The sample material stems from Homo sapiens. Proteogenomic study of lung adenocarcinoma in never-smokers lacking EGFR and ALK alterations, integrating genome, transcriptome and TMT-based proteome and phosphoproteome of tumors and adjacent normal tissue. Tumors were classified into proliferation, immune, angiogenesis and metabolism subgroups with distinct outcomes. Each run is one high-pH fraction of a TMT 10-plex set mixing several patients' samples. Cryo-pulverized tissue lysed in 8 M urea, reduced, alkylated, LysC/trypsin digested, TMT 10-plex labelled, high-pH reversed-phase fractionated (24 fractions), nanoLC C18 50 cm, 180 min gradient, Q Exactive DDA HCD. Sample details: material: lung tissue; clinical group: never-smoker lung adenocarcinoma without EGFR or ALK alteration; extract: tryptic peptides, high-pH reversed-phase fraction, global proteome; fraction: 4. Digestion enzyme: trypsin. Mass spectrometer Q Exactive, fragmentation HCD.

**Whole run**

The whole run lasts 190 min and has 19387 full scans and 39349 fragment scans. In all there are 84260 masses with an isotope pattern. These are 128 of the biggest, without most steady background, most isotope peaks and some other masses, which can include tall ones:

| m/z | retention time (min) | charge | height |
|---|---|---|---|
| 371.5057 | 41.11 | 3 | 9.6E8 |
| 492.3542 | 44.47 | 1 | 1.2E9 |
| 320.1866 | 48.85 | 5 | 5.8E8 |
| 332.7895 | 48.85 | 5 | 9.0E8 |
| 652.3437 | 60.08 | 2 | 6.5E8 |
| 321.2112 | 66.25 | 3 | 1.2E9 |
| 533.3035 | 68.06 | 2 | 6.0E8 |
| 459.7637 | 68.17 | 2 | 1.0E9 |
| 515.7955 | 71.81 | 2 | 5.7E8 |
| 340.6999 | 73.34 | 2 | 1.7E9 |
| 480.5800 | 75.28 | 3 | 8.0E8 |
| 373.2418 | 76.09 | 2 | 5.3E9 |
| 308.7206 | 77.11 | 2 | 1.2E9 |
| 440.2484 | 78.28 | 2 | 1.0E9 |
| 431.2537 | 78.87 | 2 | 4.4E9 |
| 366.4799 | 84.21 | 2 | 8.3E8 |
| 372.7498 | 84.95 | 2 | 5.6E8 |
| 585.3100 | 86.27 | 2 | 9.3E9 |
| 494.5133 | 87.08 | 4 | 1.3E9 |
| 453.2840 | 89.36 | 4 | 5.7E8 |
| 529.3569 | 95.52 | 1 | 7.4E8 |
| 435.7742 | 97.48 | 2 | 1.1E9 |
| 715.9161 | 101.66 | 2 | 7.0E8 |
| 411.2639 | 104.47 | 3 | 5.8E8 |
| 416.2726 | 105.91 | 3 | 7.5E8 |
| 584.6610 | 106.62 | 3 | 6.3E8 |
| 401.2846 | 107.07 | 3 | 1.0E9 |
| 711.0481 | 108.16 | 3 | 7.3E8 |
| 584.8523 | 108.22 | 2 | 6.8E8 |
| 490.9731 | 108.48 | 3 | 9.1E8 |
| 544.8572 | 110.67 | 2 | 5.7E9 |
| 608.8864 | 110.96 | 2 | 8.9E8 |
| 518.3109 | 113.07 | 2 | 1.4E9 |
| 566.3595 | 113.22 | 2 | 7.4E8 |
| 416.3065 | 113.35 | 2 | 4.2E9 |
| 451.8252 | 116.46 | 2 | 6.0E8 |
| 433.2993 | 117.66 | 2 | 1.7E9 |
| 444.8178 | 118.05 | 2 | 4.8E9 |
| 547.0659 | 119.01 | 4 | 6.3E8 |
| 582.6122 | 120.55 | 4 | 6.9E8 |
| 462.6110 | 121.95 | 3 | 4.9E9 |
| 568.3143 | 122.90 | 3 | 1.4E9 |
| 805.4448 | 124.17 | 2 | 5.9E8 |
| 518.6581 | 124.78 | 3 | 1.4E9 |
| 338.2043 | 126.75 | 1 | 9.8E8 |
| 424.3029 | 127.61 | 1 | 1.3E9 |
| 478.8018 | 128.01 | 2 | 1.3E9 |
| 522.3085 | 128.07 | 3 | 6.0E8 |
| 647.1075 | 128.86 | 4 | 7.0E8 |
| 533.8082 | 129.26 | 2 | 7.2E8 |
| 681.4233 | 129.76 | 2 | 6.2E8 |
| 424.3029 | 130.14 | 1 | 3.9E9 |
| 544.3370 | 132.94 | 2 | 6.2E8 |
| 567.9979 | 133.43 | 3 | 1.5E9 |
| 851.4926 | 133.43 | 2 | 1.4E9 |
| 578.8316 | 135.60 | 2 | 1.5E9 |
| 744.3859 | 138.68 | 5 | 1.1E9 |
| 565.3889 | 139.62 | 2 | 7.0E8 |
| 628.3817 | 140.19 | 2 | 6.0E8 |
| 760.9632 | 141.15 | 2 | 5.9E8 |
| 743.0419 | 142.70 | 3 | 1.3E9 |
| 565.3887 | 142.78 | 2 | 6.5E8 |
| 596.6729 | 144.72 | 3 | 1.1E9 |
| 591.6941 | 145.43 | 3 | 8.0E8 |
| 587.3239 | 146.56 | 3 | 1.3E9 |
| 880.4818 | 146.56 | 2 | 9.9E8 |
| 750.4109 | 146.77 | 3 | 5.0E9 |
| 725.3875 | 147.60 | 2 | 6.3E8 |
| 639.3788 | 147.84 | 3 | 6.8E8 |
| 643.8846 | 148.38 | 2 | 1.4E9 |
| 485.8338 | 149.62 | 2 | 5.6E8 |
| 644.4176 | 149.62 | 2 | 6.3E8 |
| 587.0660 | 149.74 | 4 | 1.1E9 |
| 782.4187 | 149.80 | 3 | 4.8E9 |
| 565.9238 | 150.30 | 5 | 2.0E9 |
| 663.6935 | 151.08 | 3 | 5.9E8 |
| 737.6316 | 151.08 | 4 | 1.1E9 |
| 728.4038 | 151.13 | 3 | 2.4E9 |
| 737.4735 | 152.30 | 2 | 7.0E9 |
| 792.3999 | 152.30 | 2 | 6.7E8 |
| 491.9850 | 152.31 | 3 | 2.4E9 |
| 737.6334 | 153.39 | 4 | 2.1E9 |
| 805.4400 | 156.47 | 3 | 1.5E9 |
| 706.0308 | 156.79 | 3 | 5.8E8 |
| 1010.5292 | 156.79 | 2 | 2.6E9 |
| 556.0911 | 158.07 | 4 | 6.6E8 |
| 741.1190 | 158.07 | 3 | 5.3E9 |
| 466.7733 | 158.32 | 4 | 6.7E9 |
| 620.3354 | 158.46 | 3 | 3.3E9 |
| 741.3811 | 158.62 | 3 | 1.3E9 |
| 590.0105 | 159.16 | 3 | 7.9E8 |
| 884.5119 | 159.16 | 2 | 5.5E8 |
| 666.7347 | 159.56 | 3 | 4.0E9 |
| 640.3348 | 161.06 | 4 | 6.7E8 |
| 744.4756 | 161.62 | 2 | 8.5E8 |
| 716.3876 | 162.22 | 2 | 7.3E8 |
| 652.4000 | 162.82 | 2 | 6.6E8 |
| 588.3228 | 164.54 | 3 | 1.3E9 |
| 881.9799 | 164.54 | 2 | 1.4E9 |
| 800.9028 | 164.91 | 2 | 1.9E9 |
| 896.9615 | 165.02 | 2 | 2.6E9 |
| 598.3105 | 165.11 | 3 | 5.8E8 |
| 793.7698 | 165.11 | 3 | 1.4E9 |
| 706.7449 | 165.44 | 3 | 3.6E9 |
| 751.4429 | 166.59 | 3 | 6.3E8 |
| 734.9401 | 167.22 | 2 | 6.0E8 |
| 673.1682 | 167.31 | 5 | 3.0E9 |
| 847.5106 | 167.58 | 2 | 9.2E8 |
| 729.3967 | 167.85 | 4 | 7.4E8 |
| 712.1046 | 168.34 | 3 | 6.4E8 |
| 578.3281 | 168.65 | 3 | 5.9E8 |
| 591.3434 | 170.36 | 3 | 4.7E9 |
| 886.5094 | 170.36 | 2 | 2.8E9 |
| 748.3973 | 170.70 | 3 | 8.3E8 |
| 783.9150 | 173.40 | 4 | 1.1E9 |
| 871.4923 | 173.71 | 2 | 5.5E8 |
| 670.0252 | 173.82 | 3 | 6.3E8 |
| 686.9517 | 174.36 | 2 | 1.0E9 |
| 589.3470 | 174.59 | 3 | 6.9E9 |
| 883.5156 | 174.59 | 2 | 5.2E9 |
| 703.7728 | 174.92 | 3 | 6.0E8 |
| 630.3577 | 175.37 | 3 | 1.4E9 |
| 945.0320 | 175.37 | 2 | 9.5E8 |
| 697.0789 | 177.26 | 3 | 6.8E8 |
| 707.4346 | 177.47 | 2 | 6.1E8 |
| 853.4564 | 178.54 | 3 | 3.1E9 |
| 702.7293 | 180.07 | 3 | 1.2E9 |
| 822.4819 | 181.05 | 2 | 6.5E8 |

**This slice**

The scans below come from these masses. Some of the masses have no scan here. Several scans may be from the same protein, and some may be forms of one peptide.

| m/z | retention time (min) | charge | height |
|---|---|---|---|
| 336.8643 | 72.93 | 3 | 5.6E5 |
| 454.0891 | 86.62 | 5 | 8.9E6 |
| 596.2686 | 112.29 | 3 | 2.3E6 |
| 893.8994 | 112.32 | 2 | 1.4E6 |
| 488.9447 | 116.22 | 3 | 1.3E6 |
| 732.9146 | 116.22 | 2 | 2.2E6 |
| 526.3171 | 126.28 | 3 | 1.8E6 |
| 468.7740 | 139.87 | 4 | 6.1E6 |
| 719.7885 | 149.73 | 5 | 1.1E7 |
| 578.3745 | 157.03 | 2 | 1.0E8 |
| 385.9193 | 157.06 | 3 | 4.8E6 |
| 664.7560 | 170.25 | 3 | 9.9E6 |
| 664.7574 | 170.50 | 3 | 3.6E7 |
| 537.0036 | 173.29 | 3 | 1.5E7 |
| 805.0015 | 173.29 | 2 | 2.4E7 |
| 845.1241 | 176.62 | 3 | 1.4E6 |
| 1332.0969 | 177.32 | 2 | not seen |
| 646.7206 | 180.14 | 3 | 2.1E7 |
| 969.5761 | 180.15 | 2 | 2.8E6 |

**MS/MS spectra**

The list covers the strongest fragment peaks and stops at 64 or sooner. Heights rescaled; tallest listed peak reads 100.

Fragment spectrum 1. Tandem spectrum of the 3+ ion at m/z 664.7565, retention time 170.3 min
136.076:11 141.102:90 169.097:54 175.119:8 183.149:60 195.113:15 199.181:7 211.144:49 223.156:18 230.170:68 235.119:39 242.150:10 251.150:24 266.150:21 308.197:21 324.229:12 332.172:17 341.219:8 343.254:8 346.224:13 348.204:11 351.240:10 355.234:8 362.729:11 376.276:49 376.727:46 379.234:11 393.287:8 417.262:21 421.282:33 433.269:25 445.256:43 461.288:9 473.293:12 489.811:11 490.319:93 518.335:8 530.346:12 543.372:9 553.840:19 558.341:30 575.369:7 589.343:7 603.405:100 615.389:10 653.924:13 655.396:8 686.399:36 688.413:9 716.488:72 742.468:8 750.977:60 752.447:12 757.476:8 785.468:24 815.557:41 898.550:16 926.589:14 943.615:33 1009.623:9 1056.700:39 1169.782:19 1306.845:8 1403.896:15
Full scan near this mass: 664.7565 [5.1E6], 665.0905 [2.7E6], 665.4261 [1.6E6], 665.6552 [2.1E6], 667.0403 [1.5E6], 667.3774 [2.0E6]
Candidate: APPILPPHLLQVILNK[TMT6plex]
Posterior probability: 99%
Matched peaks: 141.102 = a(2), 169.097 = b(2), 183.149 = internal PI-CO, 195.113 = internal PP, 211.144 = internal PI, 223.156 = internal HL-CO, 230.170 = intact tag, 235.119 = internal PH, 242.150 = internal LQ, 251.150 = internal HL, 266.150 = b(3), 308.197 = internal PPI, 324.229 = internal PIL, 332.172 = internal PPH, 341.219 = internal LQV, 348.204 = internal PHL, 351.240 = a(4), 355.234 = internal LLQ, 376.276 = y(1), 379.234 = b(4), 421.282 = internal PPIL, 445.256 = internal LPPH, 461.288 = internal PHLL, 473.293 = y(2)-NH3, 490.319 = y(2), 518.335 = internal PPILP, 558.341 = internal PPHLL, 589.343 = internal PHLLQ, 603.405 = y(3), 615.389 = internal PPILPP, 653.924 = y(9)++, 655.396 = internal PILPPH, 686.399 = internal PPHLLQ, 688.413 = internal PHLLQV, 716.488 = y(4), 742.468 = y(11)-NH3++, 750.977 = y(11)++, 815.557 = y(5), 926.589 = y(6)-NH3, 943.615 = y(6), 1056.700 = y(7), 1169.782 = y(8), 1306.845 = y(9), 1403.896 = y(10)

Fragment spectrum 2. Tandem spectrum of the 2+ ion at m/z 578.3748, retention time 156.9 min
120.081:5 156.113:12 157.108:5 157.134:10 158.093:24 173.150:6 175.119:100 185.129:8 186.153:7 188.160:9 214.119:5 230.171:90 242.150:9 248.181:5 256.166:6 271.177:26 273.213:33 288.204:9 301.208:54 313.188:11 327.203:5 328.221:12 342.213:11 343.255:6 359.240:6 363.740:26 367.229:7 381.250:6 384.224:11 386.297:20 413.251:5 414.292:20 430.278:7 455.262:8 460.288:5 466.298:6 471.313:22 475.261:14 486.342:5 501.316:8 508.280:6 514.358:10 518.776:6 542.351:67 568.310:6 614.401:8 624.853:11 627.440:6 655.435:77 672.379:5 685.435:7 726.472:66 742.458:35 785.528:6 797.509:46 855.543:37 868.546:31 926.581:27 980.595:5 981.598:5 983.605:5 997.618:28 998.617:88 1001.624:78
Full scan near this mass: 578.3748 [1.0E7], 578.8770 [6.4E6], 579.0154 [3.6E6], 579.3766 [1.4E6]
Candidate: [TMT6plex]-ALGALAAALR
Posterior probability: 99%
Matched peaks: 157.108 = y(1)-H2O, 157.134 = internal AL-CO, 158.093 = y(1)-NH3, 175.119 = y(1), 185.129 = internal AL, 214.119 = internal AAA, 230.171 = intact tag, 242.150 = internal LGA, 256.166 = internal ALA, 271.177 = y(2)-NH3, 273.213 = a(1), 288.204 = y(2), 301.208 = b(1), 313.188 = internal GALA, 327.203 = internal ALAA, 342.213 = y(3)-NH3, 359.240 = y(3), 386.297 = a(2), 413.251 = y(4)-NH3, 414.292 = b(2), 430.278 = y(4), 471.313 = b(3), 501.316 = y(5), 514.358 = a(4), 542.351 = b(4), 614.401 = y(6), 627.440 = a(5), 655.435 = b(5), 685.435 = y(7), 726.472 = b(6), 742.458 = y(8), 797.509 = b(7), 855.543 = y(9), 868.546 = b(8)

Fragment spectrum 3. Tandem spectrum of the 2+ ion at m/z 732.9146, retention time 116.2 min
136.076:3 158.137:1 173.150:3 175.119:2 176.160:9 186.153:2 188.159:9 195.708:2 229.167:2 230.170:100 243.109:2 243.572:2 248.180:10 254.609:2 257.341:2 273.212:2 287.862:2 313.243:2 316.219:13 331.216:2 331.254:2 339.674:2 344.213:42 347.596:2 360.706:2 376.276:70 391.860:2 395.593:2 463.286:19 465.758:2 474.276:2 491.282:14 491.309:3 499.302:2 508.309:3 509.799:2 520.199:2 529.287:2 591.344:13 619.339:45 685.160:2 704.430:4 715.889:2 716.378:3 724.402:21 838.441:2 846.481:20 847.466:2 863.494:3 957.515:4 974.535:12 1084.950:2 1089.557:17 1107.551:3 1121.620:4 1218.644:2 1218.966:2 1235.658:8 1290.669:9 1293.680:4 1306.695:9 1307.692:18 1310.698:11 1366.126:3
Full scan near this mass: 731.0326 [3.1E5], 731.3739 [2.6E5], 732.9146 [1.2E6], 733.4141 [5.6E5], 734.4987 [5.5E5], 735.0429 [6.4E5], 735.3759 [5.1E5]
Candidate: [TMT6plex]-NFQLNQDK[TMT6plex]
Posterior probability: 99%
Matched peaks: 230.170 = intact tag, 243.109 = internal NQ, 316.219 = a(1), 344.213 = b(1), 376.276 = y(1), 463.286 = a(2), 474.276 = y(2)-NH3, 491.282 = b(2), 491.309 = y(2), 591.344 = a(3), 619.339 = b(3), 716.378 = y(4)-NH3, 724.402 = prec-NH3++, 846.481 = b(5), 957.515 = b(6)-NH3, 974.535 = b(6), 1089.557 = b(7), 1121.620 = y(7)

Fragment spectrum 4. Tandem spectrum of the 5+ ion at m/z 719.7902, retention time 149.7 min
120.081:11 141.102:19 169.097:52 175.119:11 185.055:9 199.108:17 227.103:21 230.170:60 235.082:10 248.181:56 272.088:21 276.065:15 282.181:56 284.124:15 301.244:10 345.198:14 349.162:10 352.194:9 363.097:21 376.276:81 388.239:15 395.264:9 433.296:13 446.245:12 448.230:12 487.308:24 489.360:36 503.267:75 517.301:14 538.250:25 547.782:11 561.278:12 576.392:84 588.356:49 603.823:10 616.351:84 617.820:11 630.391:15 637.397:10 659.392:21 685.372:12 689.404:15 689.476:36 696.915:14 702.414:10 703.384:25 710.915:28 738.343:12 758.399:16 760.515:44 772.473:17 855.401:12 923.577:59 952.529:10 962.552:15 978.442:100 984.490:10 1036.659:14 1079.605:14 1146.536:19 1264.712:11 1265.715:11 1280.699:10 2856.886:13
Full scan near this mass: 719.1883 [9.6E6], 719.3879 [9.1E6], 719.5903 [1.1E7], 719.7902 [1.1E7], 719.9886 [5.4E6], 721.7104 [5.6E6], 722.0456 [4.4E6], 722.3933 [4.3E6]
Candidate: [TMT6plex]-DTGISC[Carbamidomethyl]DPALLPEPNHVM[Oxidation]LNHLYALSIK[TMT6plex] as its M+2 isotope
Posterior probability: 60%
Could also be: [TMT6plex]-DTGISC[Carbamidomethyl]DPALLPEP[Oxidation]NHVMLNHLYALSIK[TMT6plex] as its M+2 isotope (prob. 10%); [TMT6plex]-DTGISC[Carbamidomethyl]DPALLP[Oxidation]EPNHVMLNHLYALSIK[TMT6plex] as its M+2 isotope (prob. 10%); something unlisted (prob. 20%)
These differ only in where the modification sits.
Matched peaks (top candidate): 141.102 = internal PA-CO, 169.097 = internal PA, 199.108 = internal PE-CO, 227.103 = internal PE, 230.170 = intact tag, 276.065 = internal C[Carbamidomethyl]D, 282.181 = internal PAL, 284.124 = internal DPA, 345.198 = b(1), 349.162 = internal PNH, 363.097 = internal SC[Carbamidomethyl]D, 376.276 = y(1), 395.264 = internal PALL, 446.245 = b(2), 448.230 = internal PNHV, 489.360 = y(2), 503.267 = b(3), 576.392 = y(3), 588.356 = a(4), 616.351 = b(4), 685.372 = b(5)-H2O, 689.476 = y(4), 703.384 = b(5), 760.515 = y(5), 923.577 = y(6), 978.442 = b(7), 1036.659 = y(7), 1146.536 = b(9)

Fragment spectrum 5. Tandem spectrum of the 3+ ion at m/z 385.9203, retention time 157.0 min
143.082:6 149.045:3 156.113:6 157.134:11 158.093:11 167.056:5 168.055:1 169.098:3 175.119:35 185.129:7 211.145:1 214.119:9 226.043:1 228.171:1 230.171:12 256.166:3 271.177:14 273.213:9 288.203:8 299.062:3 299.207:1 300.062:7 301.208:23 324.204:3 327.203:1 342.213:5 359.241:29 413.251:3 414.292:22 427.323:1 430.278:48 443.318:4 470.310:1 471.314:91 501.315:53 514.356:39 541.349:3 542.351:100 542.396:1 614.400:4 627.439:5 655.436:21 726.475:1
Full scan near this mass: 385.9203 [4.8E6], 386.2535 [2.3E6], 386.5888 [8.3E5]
The same neutral mass as scan 2, in a different charge state and at about the same time. The peaks in common include scan 2's b(5), b(6), y(1), y(2), y(3), y(4), y(5) and y(6).
Candidate: [TMT6plex]-ALGALAAALR
Posterior probability: 99%
Matched peaks: 143.082 = internal AA, 157.134 = internal AL-CO, 158.093 = y(1)-NH3, 175.119 = y(1), 185.129 = internal AL, 214.119 = internal AAA, 230.171 = intact tag, 256.166 = internal ALA, 271.177 = y(2)-NH3, 273.213 = a(1), 288.203 = y(2), 301.208 = b(1), 327.203 = internal ALAA, 342.213 = y(3)-NH3, 359.241 = y(3), 413.251 = y(4)-NH3, 414.292 = b(2), 430.278 = y(4), 443.318 = a(3), 471.314 = b(3), 501.315 = y(5), 514.356 = a(4), 542.351 = b(4), 614.400 = y(6), 627.439 = a(5), 655.436 = b(5), 726.475 = b(6)

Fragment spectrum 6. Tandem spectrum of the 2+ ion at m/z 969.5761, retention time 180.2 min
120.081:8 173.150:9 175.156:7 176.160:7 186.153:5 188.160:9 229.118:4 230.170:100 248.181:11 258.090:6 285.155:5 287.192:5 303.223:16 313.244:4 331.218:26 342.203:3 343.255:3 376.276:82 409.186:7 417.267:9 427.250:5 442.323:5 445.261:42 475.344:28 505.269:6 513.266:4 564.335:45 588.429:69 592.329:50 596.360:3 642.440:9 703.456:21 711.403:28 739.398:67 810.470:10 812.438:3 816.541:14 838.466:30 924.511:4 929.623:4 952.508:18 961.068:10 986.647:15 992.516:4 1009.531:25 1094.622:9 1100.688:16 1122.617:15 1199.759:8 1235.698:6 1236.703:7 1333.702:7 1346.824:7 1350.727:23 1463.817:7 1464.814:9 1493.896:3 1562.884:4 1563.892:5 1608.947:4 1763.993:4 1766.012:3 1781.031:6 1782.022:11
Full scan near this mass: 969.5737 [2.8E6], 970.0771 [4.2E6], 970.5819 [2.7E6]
Candidate: [TMT6plex]-TNFFVNGLLDLVK[TMT6plex]
Posterior probability: 99%
Matched peaks: 120.081 = imm(F), 229.118 = internal LD, 230.170 = intact tag, 285.155 = internal NGL, 303.223 = a(1), 331.218 = b(1), 342.203 = internal LLD, 376.276 = y(1), 409.186 = internal NFF, 417.267 = a(2), 427.250 = b(2)-H2O, 445.261 = b(2), 475.344 = y(2), 564.335 = a(3), 588.429 = y(3), 592.329 = b(3), 703.456 = y(4), 711.403 = a(4), 739.398 = b(4), 810.470 = a(5), 816.541 = y(5), 838.466 = b(5), 924.511 = a(6), 929.623 = y(6), 952.508 = b(6), 961.068 = prec-NH3++, 986.647 = y(7), 1009.531 = b(7), 1094.622 = a(8), 1100.688 = y(8), 1122.617 = b(8), 1199.759 = y(9), 1235.698 = b(9), 1236.703 = b(9) isotope, 1333.702 = b(10)-NH3, 1346.824 = y(10), 1350.727 = b(10), 1463.817 = b(11), 1464.814 = b(11) isotope, 1493.896 = y(11), 1562.884 = b(12), 1563.892 = b(12) isotope

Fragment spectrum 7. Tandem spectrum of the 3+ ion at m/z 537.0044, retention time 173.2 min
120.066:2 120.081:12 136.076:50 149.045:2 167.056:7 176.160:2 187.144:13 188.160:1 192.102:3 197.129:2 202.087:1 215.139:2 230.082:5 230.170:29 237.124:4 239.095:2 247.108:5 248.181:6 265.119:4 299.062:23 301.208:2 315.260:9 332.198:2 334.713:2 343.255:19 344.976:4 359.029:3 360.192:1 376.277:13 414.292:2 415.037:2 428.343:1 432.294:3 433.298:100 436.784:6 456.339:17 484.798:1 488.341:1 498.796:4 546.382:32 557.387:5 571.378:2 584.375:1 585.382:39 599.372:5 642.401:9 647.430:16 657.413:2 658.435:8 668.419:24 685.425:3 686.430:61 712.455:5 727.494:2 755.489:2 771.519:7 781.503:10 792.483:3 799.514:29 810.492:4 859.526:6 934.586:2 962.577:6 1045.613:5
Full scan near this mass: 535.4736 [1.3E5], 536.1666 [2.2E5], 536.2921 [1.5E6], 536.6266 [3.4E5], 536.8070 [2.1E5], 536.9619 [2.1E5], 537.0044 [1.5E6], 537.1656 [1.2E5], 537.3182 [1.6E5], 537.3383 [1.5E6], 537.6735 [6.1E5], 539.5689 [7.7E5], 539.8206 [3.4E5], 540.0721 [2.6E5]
Candidate: [TMT6plex]-ILETLYTLGK[TMT6plex]
Posterior probability: 99%
Matched peaks: 136.076 = imm(Y), 187.144 = internal TL-CO, 197.129 = internal TL-H2O, 215.139 = internal TL, 230.170 = intact tag, 237.124 = internal YT-CO, 247.108 = internal YT-H2O, 265.119 = internal YT, 315.260 = a(1), 343.255 = b(1), 376.277 = y(1), 428.343 = a(2), 433.298 = y(2), 456.339 = b(2), 546.382 = y(3), 557.387 = a(3), 585.382 = b(3), 647.430 = y(4), 658.435 = a(4), 668.419 = b(4)-H2O, 686.430 = b(4), 771.519 = a(5), 781.503 = b(5)-H2O, 792.483 = y(5)-H2O, 799.514 = b(5), 810.492 = y(5), 934.586 = a(6), 962.577 = b(6), 1045.613 = b(7)-H2O

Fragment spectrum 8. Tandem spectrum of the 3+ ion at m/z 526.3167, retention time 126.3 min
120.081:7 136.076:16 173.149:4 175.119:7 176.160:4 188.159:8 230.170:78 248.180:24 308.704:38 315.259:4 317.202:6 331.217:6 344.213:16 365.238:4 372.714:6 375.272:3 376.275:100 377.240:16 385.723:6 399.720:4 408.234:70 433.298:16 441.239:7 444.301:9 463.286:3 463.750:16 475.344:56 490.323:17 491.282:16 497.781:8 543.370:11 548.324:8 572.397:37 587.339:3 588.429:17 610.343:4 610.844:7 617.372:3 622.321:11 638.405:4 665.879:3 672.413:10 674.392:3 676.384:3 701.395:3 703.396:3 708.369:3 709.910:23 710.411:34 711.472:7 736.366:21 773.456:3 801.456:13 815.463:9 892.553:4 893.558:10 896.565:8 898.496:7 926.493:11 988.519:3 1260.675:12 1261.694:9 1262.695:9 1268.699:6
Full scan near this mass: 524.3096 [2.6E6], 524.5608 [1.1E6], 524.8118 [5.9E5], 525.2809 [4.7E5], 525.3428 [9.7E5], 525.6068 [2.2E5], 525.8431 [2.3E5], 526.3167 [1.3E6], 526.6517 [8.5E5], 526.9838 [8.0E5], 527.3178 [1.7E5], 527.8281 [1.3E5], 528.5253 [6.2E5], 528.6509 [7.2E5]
Candidate: [TMT6plex]-NFMNIRPVK[TMT6plex]
Posterior probability: 99%
Matched peaks: 120.081 = imm(F), 230.170 = intact tag, 344.213 = b(1), 376.275 = y(1), 463.286 = a(2), 475.344 = y(2), 491.282 = b(2), 572.397 = y(3), 617.372 = y(8)++, 622.321 = b(3), 708.369 = a(4), 711.472 = y(4)-NH3, 736.366 = b(4), 988.519 = b(6)-NH3

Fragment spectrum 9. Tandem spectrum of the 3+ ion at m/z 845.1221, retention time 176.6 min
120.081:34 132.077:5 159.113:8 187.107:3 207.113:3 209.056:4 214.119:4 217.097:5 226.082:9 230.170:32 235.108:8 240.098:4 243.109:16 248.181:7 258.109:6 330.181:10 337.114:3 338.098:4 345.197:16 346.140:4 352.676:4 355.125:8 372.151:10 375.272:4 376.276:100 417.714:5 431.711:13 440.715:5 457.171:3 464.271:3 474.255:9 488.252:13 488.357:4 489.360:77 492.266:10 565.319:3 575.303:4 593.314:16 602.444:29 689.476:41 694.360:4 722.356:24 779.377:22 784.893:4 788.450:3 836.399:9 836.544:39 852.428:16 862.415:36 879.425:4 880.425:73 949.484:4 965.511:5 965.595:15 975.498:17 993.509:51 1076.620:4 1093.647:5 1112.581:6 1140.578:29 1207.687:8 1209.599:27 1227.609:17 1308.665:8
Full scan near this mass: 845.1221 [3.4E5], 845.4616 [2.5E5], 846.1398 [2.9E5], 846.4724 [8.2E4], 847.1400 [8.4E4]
Candidate: [TMT6plex]-DFTEGTLFSVNQEFSLIK[TMT6plex]
Posterior probability: 99%
Matched peaks: 120.081 = imm(F), 159.113 = internal SV-CO, 187.107 = internal SV, 207.113 = internal FS-CO, 214.119 = internal VN, 217.097 = internal FS-H2O, 230.170 = intact tag, 235.108 = internal FS, 240.098 = internal QE-H2O, 243.109 = internal NQ, 258.109 = internal QE, 345.197 = b(1), 372.151 = internal NQE, 376.276 = y(1), 464.271 = a(2), 474.255 = b(2)-H2O, 489.360 = y(2), 492.266 = b(2), 565.319 = a(3), 575.303 = b(3)-H2O, 593.314 = b(3), 602.444 = y(3), 689.476 = y(4), 694.360 = a(4), 722.356 = b(4), 779.377 = b(5), 836.544 = y(5), 852.428 = a(6), 862.415 = b(6)-H2O, 880.425 = b(6), 965.511 = a(7), 965.595 = y(6), 975.498 = b(7)-H2O, 993.509 = b(7), 1076.620 = y(7)-NH3, 1093.647 = y(7), 1112.581 = a(8), 1140.578 = b(8), 1207.687 = y(8), 1209.599 = b(9)-H2O, 1227.609 = b(9), 1308.665 = b(10)-H2O

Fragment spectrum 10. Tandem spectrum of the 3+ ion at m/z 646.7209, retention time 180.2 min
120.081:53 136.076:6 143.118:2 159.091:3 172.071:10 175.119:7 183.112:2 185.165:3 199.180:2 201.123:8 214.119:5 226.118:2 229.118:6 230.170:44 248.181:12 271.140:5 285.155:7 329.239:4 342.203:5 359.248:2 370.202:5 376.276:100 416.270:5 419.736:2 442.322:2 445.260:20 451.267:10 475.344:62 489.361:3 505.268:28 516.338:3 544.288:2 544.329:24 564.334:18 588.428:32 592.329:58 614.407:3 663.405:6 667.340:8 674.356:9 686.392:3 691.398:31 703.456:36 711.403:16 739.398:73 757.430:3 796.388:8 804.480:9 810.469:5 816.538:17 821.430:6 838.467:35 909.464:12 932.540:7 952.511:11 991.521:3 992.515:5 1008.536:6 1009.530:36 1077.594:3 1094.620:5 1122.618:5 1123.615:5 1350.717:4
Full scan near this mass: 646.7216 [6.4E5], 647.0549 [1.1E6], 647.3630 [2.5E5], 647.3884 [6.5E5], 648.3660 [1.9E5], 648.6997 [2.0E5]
The same neutral mass as scan 6, at another charge and at about the same time. Shared peaks include that scan's b(7), b(8), b(10), y(1), y(2), y(3), y(4) and y(5).
Candidate: [TMT6plex]-TNFFVNGLLDLVK[TMT6plex]
Posterior probability: 99%
Matched peaks: 120.081 = imm(F), 172.071 = internal NG, 201.123 = internal LD-CO, 214.119 = internal VN, 229.118 = internal LD, 230.170 = intact tag, 271.140 = internal VNG, 285.155 = internal NGL, 342.203 = internal LLD, 359.248 = y(1)-NH3, 376.276 = y(1), 445.260 = b(2), 475.344 = y(2), 564.334 = a(3), 588.428 = y(3), 592.329 = b(3), 703.456 = y(4), 711.403 = a(4), 739.398 = b(4), 810.469 = a(5), 816.538 = y(5), 838.467 = b(5), 952.511 = b(6), 991.521 = b(7)-H2O, 1009.530 = b(7), 1094.620 = a(8), 1122.618 = b(8), 1123.615 = b(8) isotope, 1350.717 = b(10)

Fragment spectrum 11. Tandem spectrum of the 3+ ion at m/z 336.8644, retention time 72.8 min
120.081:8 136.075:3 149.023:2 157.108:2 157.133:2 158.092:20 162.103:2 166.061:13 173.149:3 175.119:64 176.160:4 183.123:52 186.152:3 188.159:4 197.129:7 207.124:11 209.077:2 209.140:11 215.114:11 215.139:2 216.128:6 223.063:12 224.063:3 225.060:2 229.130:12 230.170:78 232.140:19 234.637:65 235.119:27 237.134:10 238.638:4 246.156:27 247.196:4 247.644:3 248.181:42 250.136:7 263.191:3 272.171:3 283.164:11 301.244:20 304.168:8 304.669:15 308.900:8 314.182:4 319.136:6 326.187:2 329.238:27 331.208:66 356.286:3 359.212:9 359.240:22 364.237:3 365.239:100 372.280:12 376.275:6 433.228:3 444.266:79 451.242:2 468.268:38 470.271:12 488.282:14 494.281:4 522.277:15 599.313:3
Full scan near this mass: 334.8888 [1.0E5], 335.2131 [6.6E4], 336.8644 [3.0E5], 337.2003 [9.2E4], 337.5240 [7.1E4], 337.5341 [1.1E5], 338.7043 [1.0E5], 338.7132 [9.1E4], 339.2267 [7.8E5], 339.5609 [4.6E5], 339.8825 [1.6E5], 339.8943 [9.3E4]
Candidate: [TMT6plex]-VDPHVGR
Posterior probability: 99%
Matched peaks: 157.108 = y(1)-H2O, 158.092 = y(1)-NH3, 175.119 = y(1), 207.124 = internal PH-CO, 209.140 = internal HV-CO, 215.114 = y(2)-NH3, 230.170 = intact tag, 232.140 = y(2), 234.637 = y(4)++, 235.119 = internal PH, 237.134 = internal HV, 283.164 = y(5)++, 301.244 = a(1), 314.182 = y(3)-NH3, 329.238 = b(1), 331.208 = y(3), 444.266 = b(2), 451.242 = y(4)-NH3, 468.268 = y(4)

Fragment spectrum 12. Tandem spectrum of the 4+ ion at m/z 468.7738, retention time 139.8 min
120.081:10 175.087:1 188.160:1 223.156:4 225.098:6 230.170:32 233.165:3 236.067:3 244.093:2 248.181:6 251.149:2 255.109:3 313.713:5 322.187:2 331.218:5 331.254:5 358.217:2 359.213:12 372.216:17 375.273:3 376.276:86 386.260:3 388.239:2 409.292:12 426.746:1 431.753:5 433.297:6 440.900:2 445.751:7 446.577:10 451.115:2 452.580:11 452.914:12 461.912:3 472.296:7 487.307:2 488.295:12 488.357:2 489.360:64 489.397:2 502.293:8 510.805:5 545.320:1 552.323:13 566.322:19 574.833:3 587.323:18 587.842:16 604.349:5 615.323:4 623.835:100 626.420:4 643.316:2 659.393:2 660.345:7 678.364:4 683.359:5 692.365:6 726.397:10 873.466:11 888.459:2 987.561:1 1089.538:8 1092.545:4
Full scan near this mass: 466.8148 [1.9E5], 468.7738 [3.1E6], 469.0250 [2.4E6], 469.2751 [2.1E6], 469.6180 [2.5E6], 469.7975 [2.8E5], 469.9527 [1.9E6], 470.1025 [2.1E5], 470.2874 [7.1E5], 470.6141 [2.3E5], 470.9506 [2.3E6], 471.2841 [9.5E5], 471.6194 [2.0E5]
Candidate: [TMT6plex]-ELDRFIQDHLK[TMT6plex]
Posterior probability: 99%
Matched peaks: 120.081 = imm(F), 223.156 = internal HL-CO, 230.170 = intact tag, 244.093 = internal QD, 251.149 = internal HL, 313.713 = y(3)++, 331.218 = a(1), 359.213 = b(1), 372.216 = b(4)++, 376.276 = y(1), 426.746 = y(5)-NH3++, 445.751 = b(5)++, 461.912 = b(9)+++, 472.296 = b(2), 489.360 = y(2), 502.293 = b(6)++, 545.320 = internal RFIQ, 566.322 = b(7)++, 587.323 = b(3), 615.323 = b(8)-NH3++, 623.835 = b(8)++, 626.420 = y(3), 683.359 = b(9)-H2O++, 692.365 = b(9)++, 726.397 = b(4)-NH3, 873.466 = b(5)-NH3

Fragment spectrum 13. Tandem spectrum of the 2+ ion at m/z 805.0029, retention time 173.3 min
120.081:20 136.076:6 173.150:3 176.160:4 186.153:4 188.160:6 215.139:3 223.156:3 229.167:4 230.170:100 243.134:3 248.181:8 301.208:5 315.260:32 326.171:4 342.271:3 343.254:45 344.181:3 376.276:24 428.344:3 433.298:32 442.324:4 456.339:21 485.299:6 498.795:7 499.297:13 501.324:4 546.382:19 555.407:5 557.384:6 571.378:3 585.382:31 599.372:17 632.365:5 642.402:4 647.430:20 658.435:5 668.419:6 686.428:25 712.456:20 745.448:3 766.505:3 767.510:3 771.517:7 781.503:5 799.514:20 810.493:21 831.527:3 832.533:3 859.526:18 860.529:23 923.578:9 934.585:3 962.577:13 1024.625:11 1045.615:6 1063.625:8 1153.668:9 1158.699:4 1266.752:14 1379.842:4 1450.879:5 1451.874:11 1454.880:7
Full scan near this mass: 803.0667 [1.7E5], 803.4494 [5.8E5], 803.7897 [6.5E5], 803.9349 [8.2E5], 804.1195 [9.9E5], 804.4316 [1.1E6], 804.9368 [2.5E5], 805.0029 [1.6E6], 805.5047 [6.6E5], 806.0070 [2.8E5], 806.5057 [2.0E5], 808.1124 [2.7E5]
Same neutral mass as scan 7, at another charge and at about the same time. Shared peaks include that scan's b(4), b(5), b(6), y(1), y(2), y(3), y(4) and y(5).
Candidate: [TMT6plex]-ILETLYTLGK[TMT6plex]
Posterior probability: 99%
Matched peaks: 136.076 = imm(Y), 215.139 = internal TL, 230.170 = intact tag, 243.134 = internal LE, 315.260 = a(1), 326.171 = internal LET-H2O, 343.254 = b(1), 344.181 = internal LET, 376.276 = y(1), 428.344 = a(2), 433.298 = y(2), 456.339 = b(2), 546.382 = y(3), 557.384 = a(3), 585.382 = b(3), 647.430 = y(4), 658.435 = a(4), 668.419 = b(4)-H2O, 686.428 = b(4), 771.517 = a(5), 781.503 = b(5)-H2O, 799.514 = b(5), 810.493 = y(5), 923.578 = y(6), 934.585 = a(6), 962.577 = b(6), 1024.625 = y(7), 1045.615 = b(7)-H2O, 1063.625 = b(7), 1153.668 = y(8), 1158.699 = b(8)-H2O, 1266.752 = y(9)

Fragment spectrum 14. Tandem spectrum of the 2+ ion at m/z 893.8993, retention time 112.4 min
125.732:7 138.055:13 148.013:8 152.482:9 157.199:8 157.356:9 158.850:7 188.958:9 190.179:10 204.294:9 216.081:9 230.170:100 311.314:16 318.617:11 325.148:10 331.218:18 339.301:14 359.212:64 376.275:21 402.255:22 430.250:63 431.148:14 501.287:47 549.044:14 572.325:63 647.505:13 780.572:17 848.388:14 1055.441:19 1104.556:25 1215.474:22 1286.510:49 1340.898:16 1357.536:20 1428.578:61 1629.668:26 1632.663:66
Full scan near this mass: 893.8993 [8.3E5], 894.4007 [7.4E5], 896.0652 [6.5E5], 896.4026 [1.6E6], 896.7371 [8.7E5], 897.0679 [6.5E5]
Candidate: [TMT6plex]-EAAAC[Carbamidomethyl]TSALC[Carbamidomethyl]C[Carbamidomethyl]MGR
Posterior probability: 90%
Matched peaks: 230.170 = intact tag, 331.218 = a(1), 359.212 = b(1), 402.255 = a(2), 430.250 = b(2), 501.287 = b(3), 572.325 = b(4), 1055.441 = y(9), 1104.556 = b(9), 1215.474 = y(10), 1286.510 = y(11), 1357.536 = y(12), 1428.578 = y(13)

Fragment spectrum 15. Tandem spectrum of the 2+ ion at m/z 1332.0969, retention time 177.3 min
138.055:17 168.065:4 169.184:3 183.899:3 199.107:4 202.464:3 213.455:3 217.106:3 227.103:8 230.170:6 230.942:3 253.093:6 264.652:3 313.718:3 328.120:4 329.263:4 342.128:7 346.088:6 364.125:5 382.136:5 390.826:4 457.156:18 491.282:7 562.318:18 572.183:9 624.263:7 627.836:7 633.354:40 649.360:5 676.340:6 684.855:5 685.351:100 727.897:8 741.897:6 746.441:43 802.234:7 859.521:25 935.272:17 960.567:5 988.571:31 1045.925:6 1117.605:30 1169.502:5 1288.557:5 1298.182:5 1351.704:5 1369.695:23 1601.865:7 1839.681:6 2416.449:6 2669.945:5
Candidate: [TMT6plex]-NFAALLEEHDIFVPEDDDDDD
Posterior probability: 99%
Matched peaks: 199.107 = internal PE-CO, 227.103 = internal PE, 230.170 = intact tag, 253.093 = internal HD, 342.128 = internal PED, 346.088 = y(3)-H2O, 364.125 = internal EHD-H2O, 382.136 = internal EHD, 457.156 = internal PEDD, 491.282 = b(2), 562.318 = b(3), 572.183 = internal PEDDD, 633.354 = b(4), 676.340 = b(10)-H2O++, 685.351 = b(10)++, 741.897 = b(11)++, 746.441 = b(5), 859.521 = b(6), 935.272 = y(8), 960.567 = a(7), 988.571 = b(7), 1117.605 = b(8), 1351.704 = b(10)-H2O, 1369.695 = b(10)

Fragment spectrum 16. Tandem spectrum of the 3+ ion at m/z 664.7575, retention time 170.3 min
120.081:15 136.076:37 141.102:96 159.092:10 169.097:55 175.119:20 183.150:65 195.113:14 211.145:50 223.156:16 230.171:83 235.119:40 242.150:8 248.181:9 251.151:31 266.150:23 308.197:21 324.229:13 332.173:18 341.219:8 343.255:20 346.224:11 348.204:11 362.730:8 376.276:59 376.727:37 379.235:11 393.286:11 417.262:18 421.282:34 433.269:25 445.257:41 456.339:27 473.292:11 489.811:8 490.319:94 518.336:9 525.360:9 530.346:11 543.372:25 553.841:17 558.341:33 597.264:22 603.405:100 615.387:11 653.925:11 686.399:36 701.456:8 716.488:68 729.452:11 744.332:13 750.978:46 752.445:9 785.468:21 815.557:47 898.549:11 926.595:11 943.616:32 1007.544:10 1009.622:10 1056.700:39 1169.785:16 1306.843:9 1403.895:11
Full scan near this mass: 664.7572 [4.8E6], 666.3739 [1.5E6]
The same precursor as scan 1 and at about the same time. Shared peaks include scan 1's y(5), y(6), y(7), y(8), y(9), y(9)++, y(10) and y(11)++.
Candidate: APPILPPHLLQVILNK[TMT6plex]
Posterior probability: 99%
Matched peaks: 141.102 = a(2), 169.097 = b(2), 183.150 = internal PI-CO, 195.113 = internal PP, 211.145 = internal PI, 223.156 = internal HL-CO, 230.171 = intact tag, 235.119 = internal PH, 242.150 = internal LQ, 251.151 = internal HL, 266.150 = b(3), 308.197 = internal PPI, 324.229 = internal PIL, 332.173 = internal PPH, 341.219 = internal LQV, 348.204 = internal PHL, 376.276 = y(1), 379.235 = b(4), 421.282 = internal PPIL, 445.257 = internal LPPH, 473.292 = y(2)-NH3, 490.319 = y(2), 518.336 = internal PPILP, 558.341 = internal PPHLL, 603.405 = y(3), 615.387 = internal PPILPP, 653.925 = y(9)++, 686.399 = internal PPHLLQ, 716.488 = y(4), 750.978 = y(11)++, 815.557 = y(5), 926.595 = y(6)-NH3, 943.616 = y(6), 1056.700 = y(7), 1169.785 = y(8), 1306.843 = y(9), 1403.895 = y(10)

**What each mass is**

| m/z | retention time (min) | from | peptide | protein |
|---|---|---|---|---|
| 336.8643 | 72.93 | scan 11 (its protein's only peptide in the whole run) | [TMT6plex]-VDPHVGR | ARMC7 (rests on one peptide) |
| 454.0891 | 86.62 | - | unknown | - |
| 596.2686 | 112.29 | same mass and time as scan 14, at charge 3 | [TMT6plex]-EAAAC[Carbamidomethyl]TSALC[Carbamidomethyl]C[Carbamidomethyl]MGR | OAS3 |
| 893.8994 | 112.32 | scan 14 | [TMT6plex]-EAAAC[Carbamidomethyl]TSALC[Carbamidomethyl]C[Carbamidomethyl]MGR | OAS3 |
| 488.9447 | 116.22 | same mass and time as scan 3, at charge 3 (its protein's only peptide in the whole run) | [TMT6plex]-NFQLNQDK[TMT6plex] | POMP (rests on one peptide) |
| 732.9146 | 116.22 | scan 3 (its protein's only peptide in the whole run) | [TMT6plex]-NFQLNQDK[TMT6plex] | POMP (rests on one peptide) |
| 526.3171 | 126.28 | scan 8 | [TMT6plex]-NFMNIRPVK[TMT6plex] | OAS3 |
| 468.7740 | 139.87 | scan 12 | [TMT6plex]-ELDRFIQDHLK[TMT6plex] | OAS3 |
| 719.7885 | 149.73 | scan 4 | [TMT6plex]-DTGISC[Carbamidomethyl]DPALLPEPNHVM[Oxidation]LNHLYALSIK[TMT6plex] as its M+2 isotope (uncertain) | PRKAB1, if the peptide is right |
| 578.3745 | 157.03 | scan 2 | [TMT6plex]-ALGALAAALR | OAS3 |
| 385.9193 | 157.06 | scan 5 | [TMT6plex]-ALGALAAALR | OAS3 |
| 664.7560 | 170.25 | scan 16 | APPILPPHLLQVILNK[TMT6plex] | PRKAB1 |
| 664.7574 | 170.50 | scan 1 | APPILPPHLLQVILNK[TMT6plex] | PRKAB1 |
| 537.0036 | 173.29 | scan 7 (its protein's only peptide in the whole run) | [TMT6plex]-ILETLYTLGK[TMT6plex] | FHIP2A (rests on one peptide) |
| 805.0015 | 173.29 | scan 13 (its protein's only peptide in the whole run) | [TMT6plex]-ILETLYTLGK[TMT6plex] | FHIP2A (rests on one peptide) |
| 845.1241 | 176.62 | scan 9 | [TMT6plex]-DFTEGTLFSVNQEFSLIK[TMT6plex] | CUL5 |
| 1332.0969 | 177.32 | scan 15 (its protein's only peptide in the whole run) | [TMT6plex]-NFAALLEEHDIFVPEDDDDDD | SMDT1 (rests on one peptide) |
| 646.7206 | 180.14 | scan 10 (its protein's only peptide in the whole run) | [TMT6plex]-TNFFVNGLLDLVK[TMT6plex] | TRIM56 (rests on one peptide) |
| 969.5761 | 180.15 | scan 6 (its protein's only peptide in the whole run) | [TMT6plex]-TNFFVNGLLDLVK[TMT6plex] | TRIM56 (rests on one peptide) |

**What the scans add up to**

- Scans 2, 5, 8, 12 and 14: 4 peptides of 2'-5'-oligoadenylate synthase 3 (OAS3, Q9Y6K5). These scans cover residues 32-41, 415-425, 589-597 and 1060-1073 of its 1087 residues.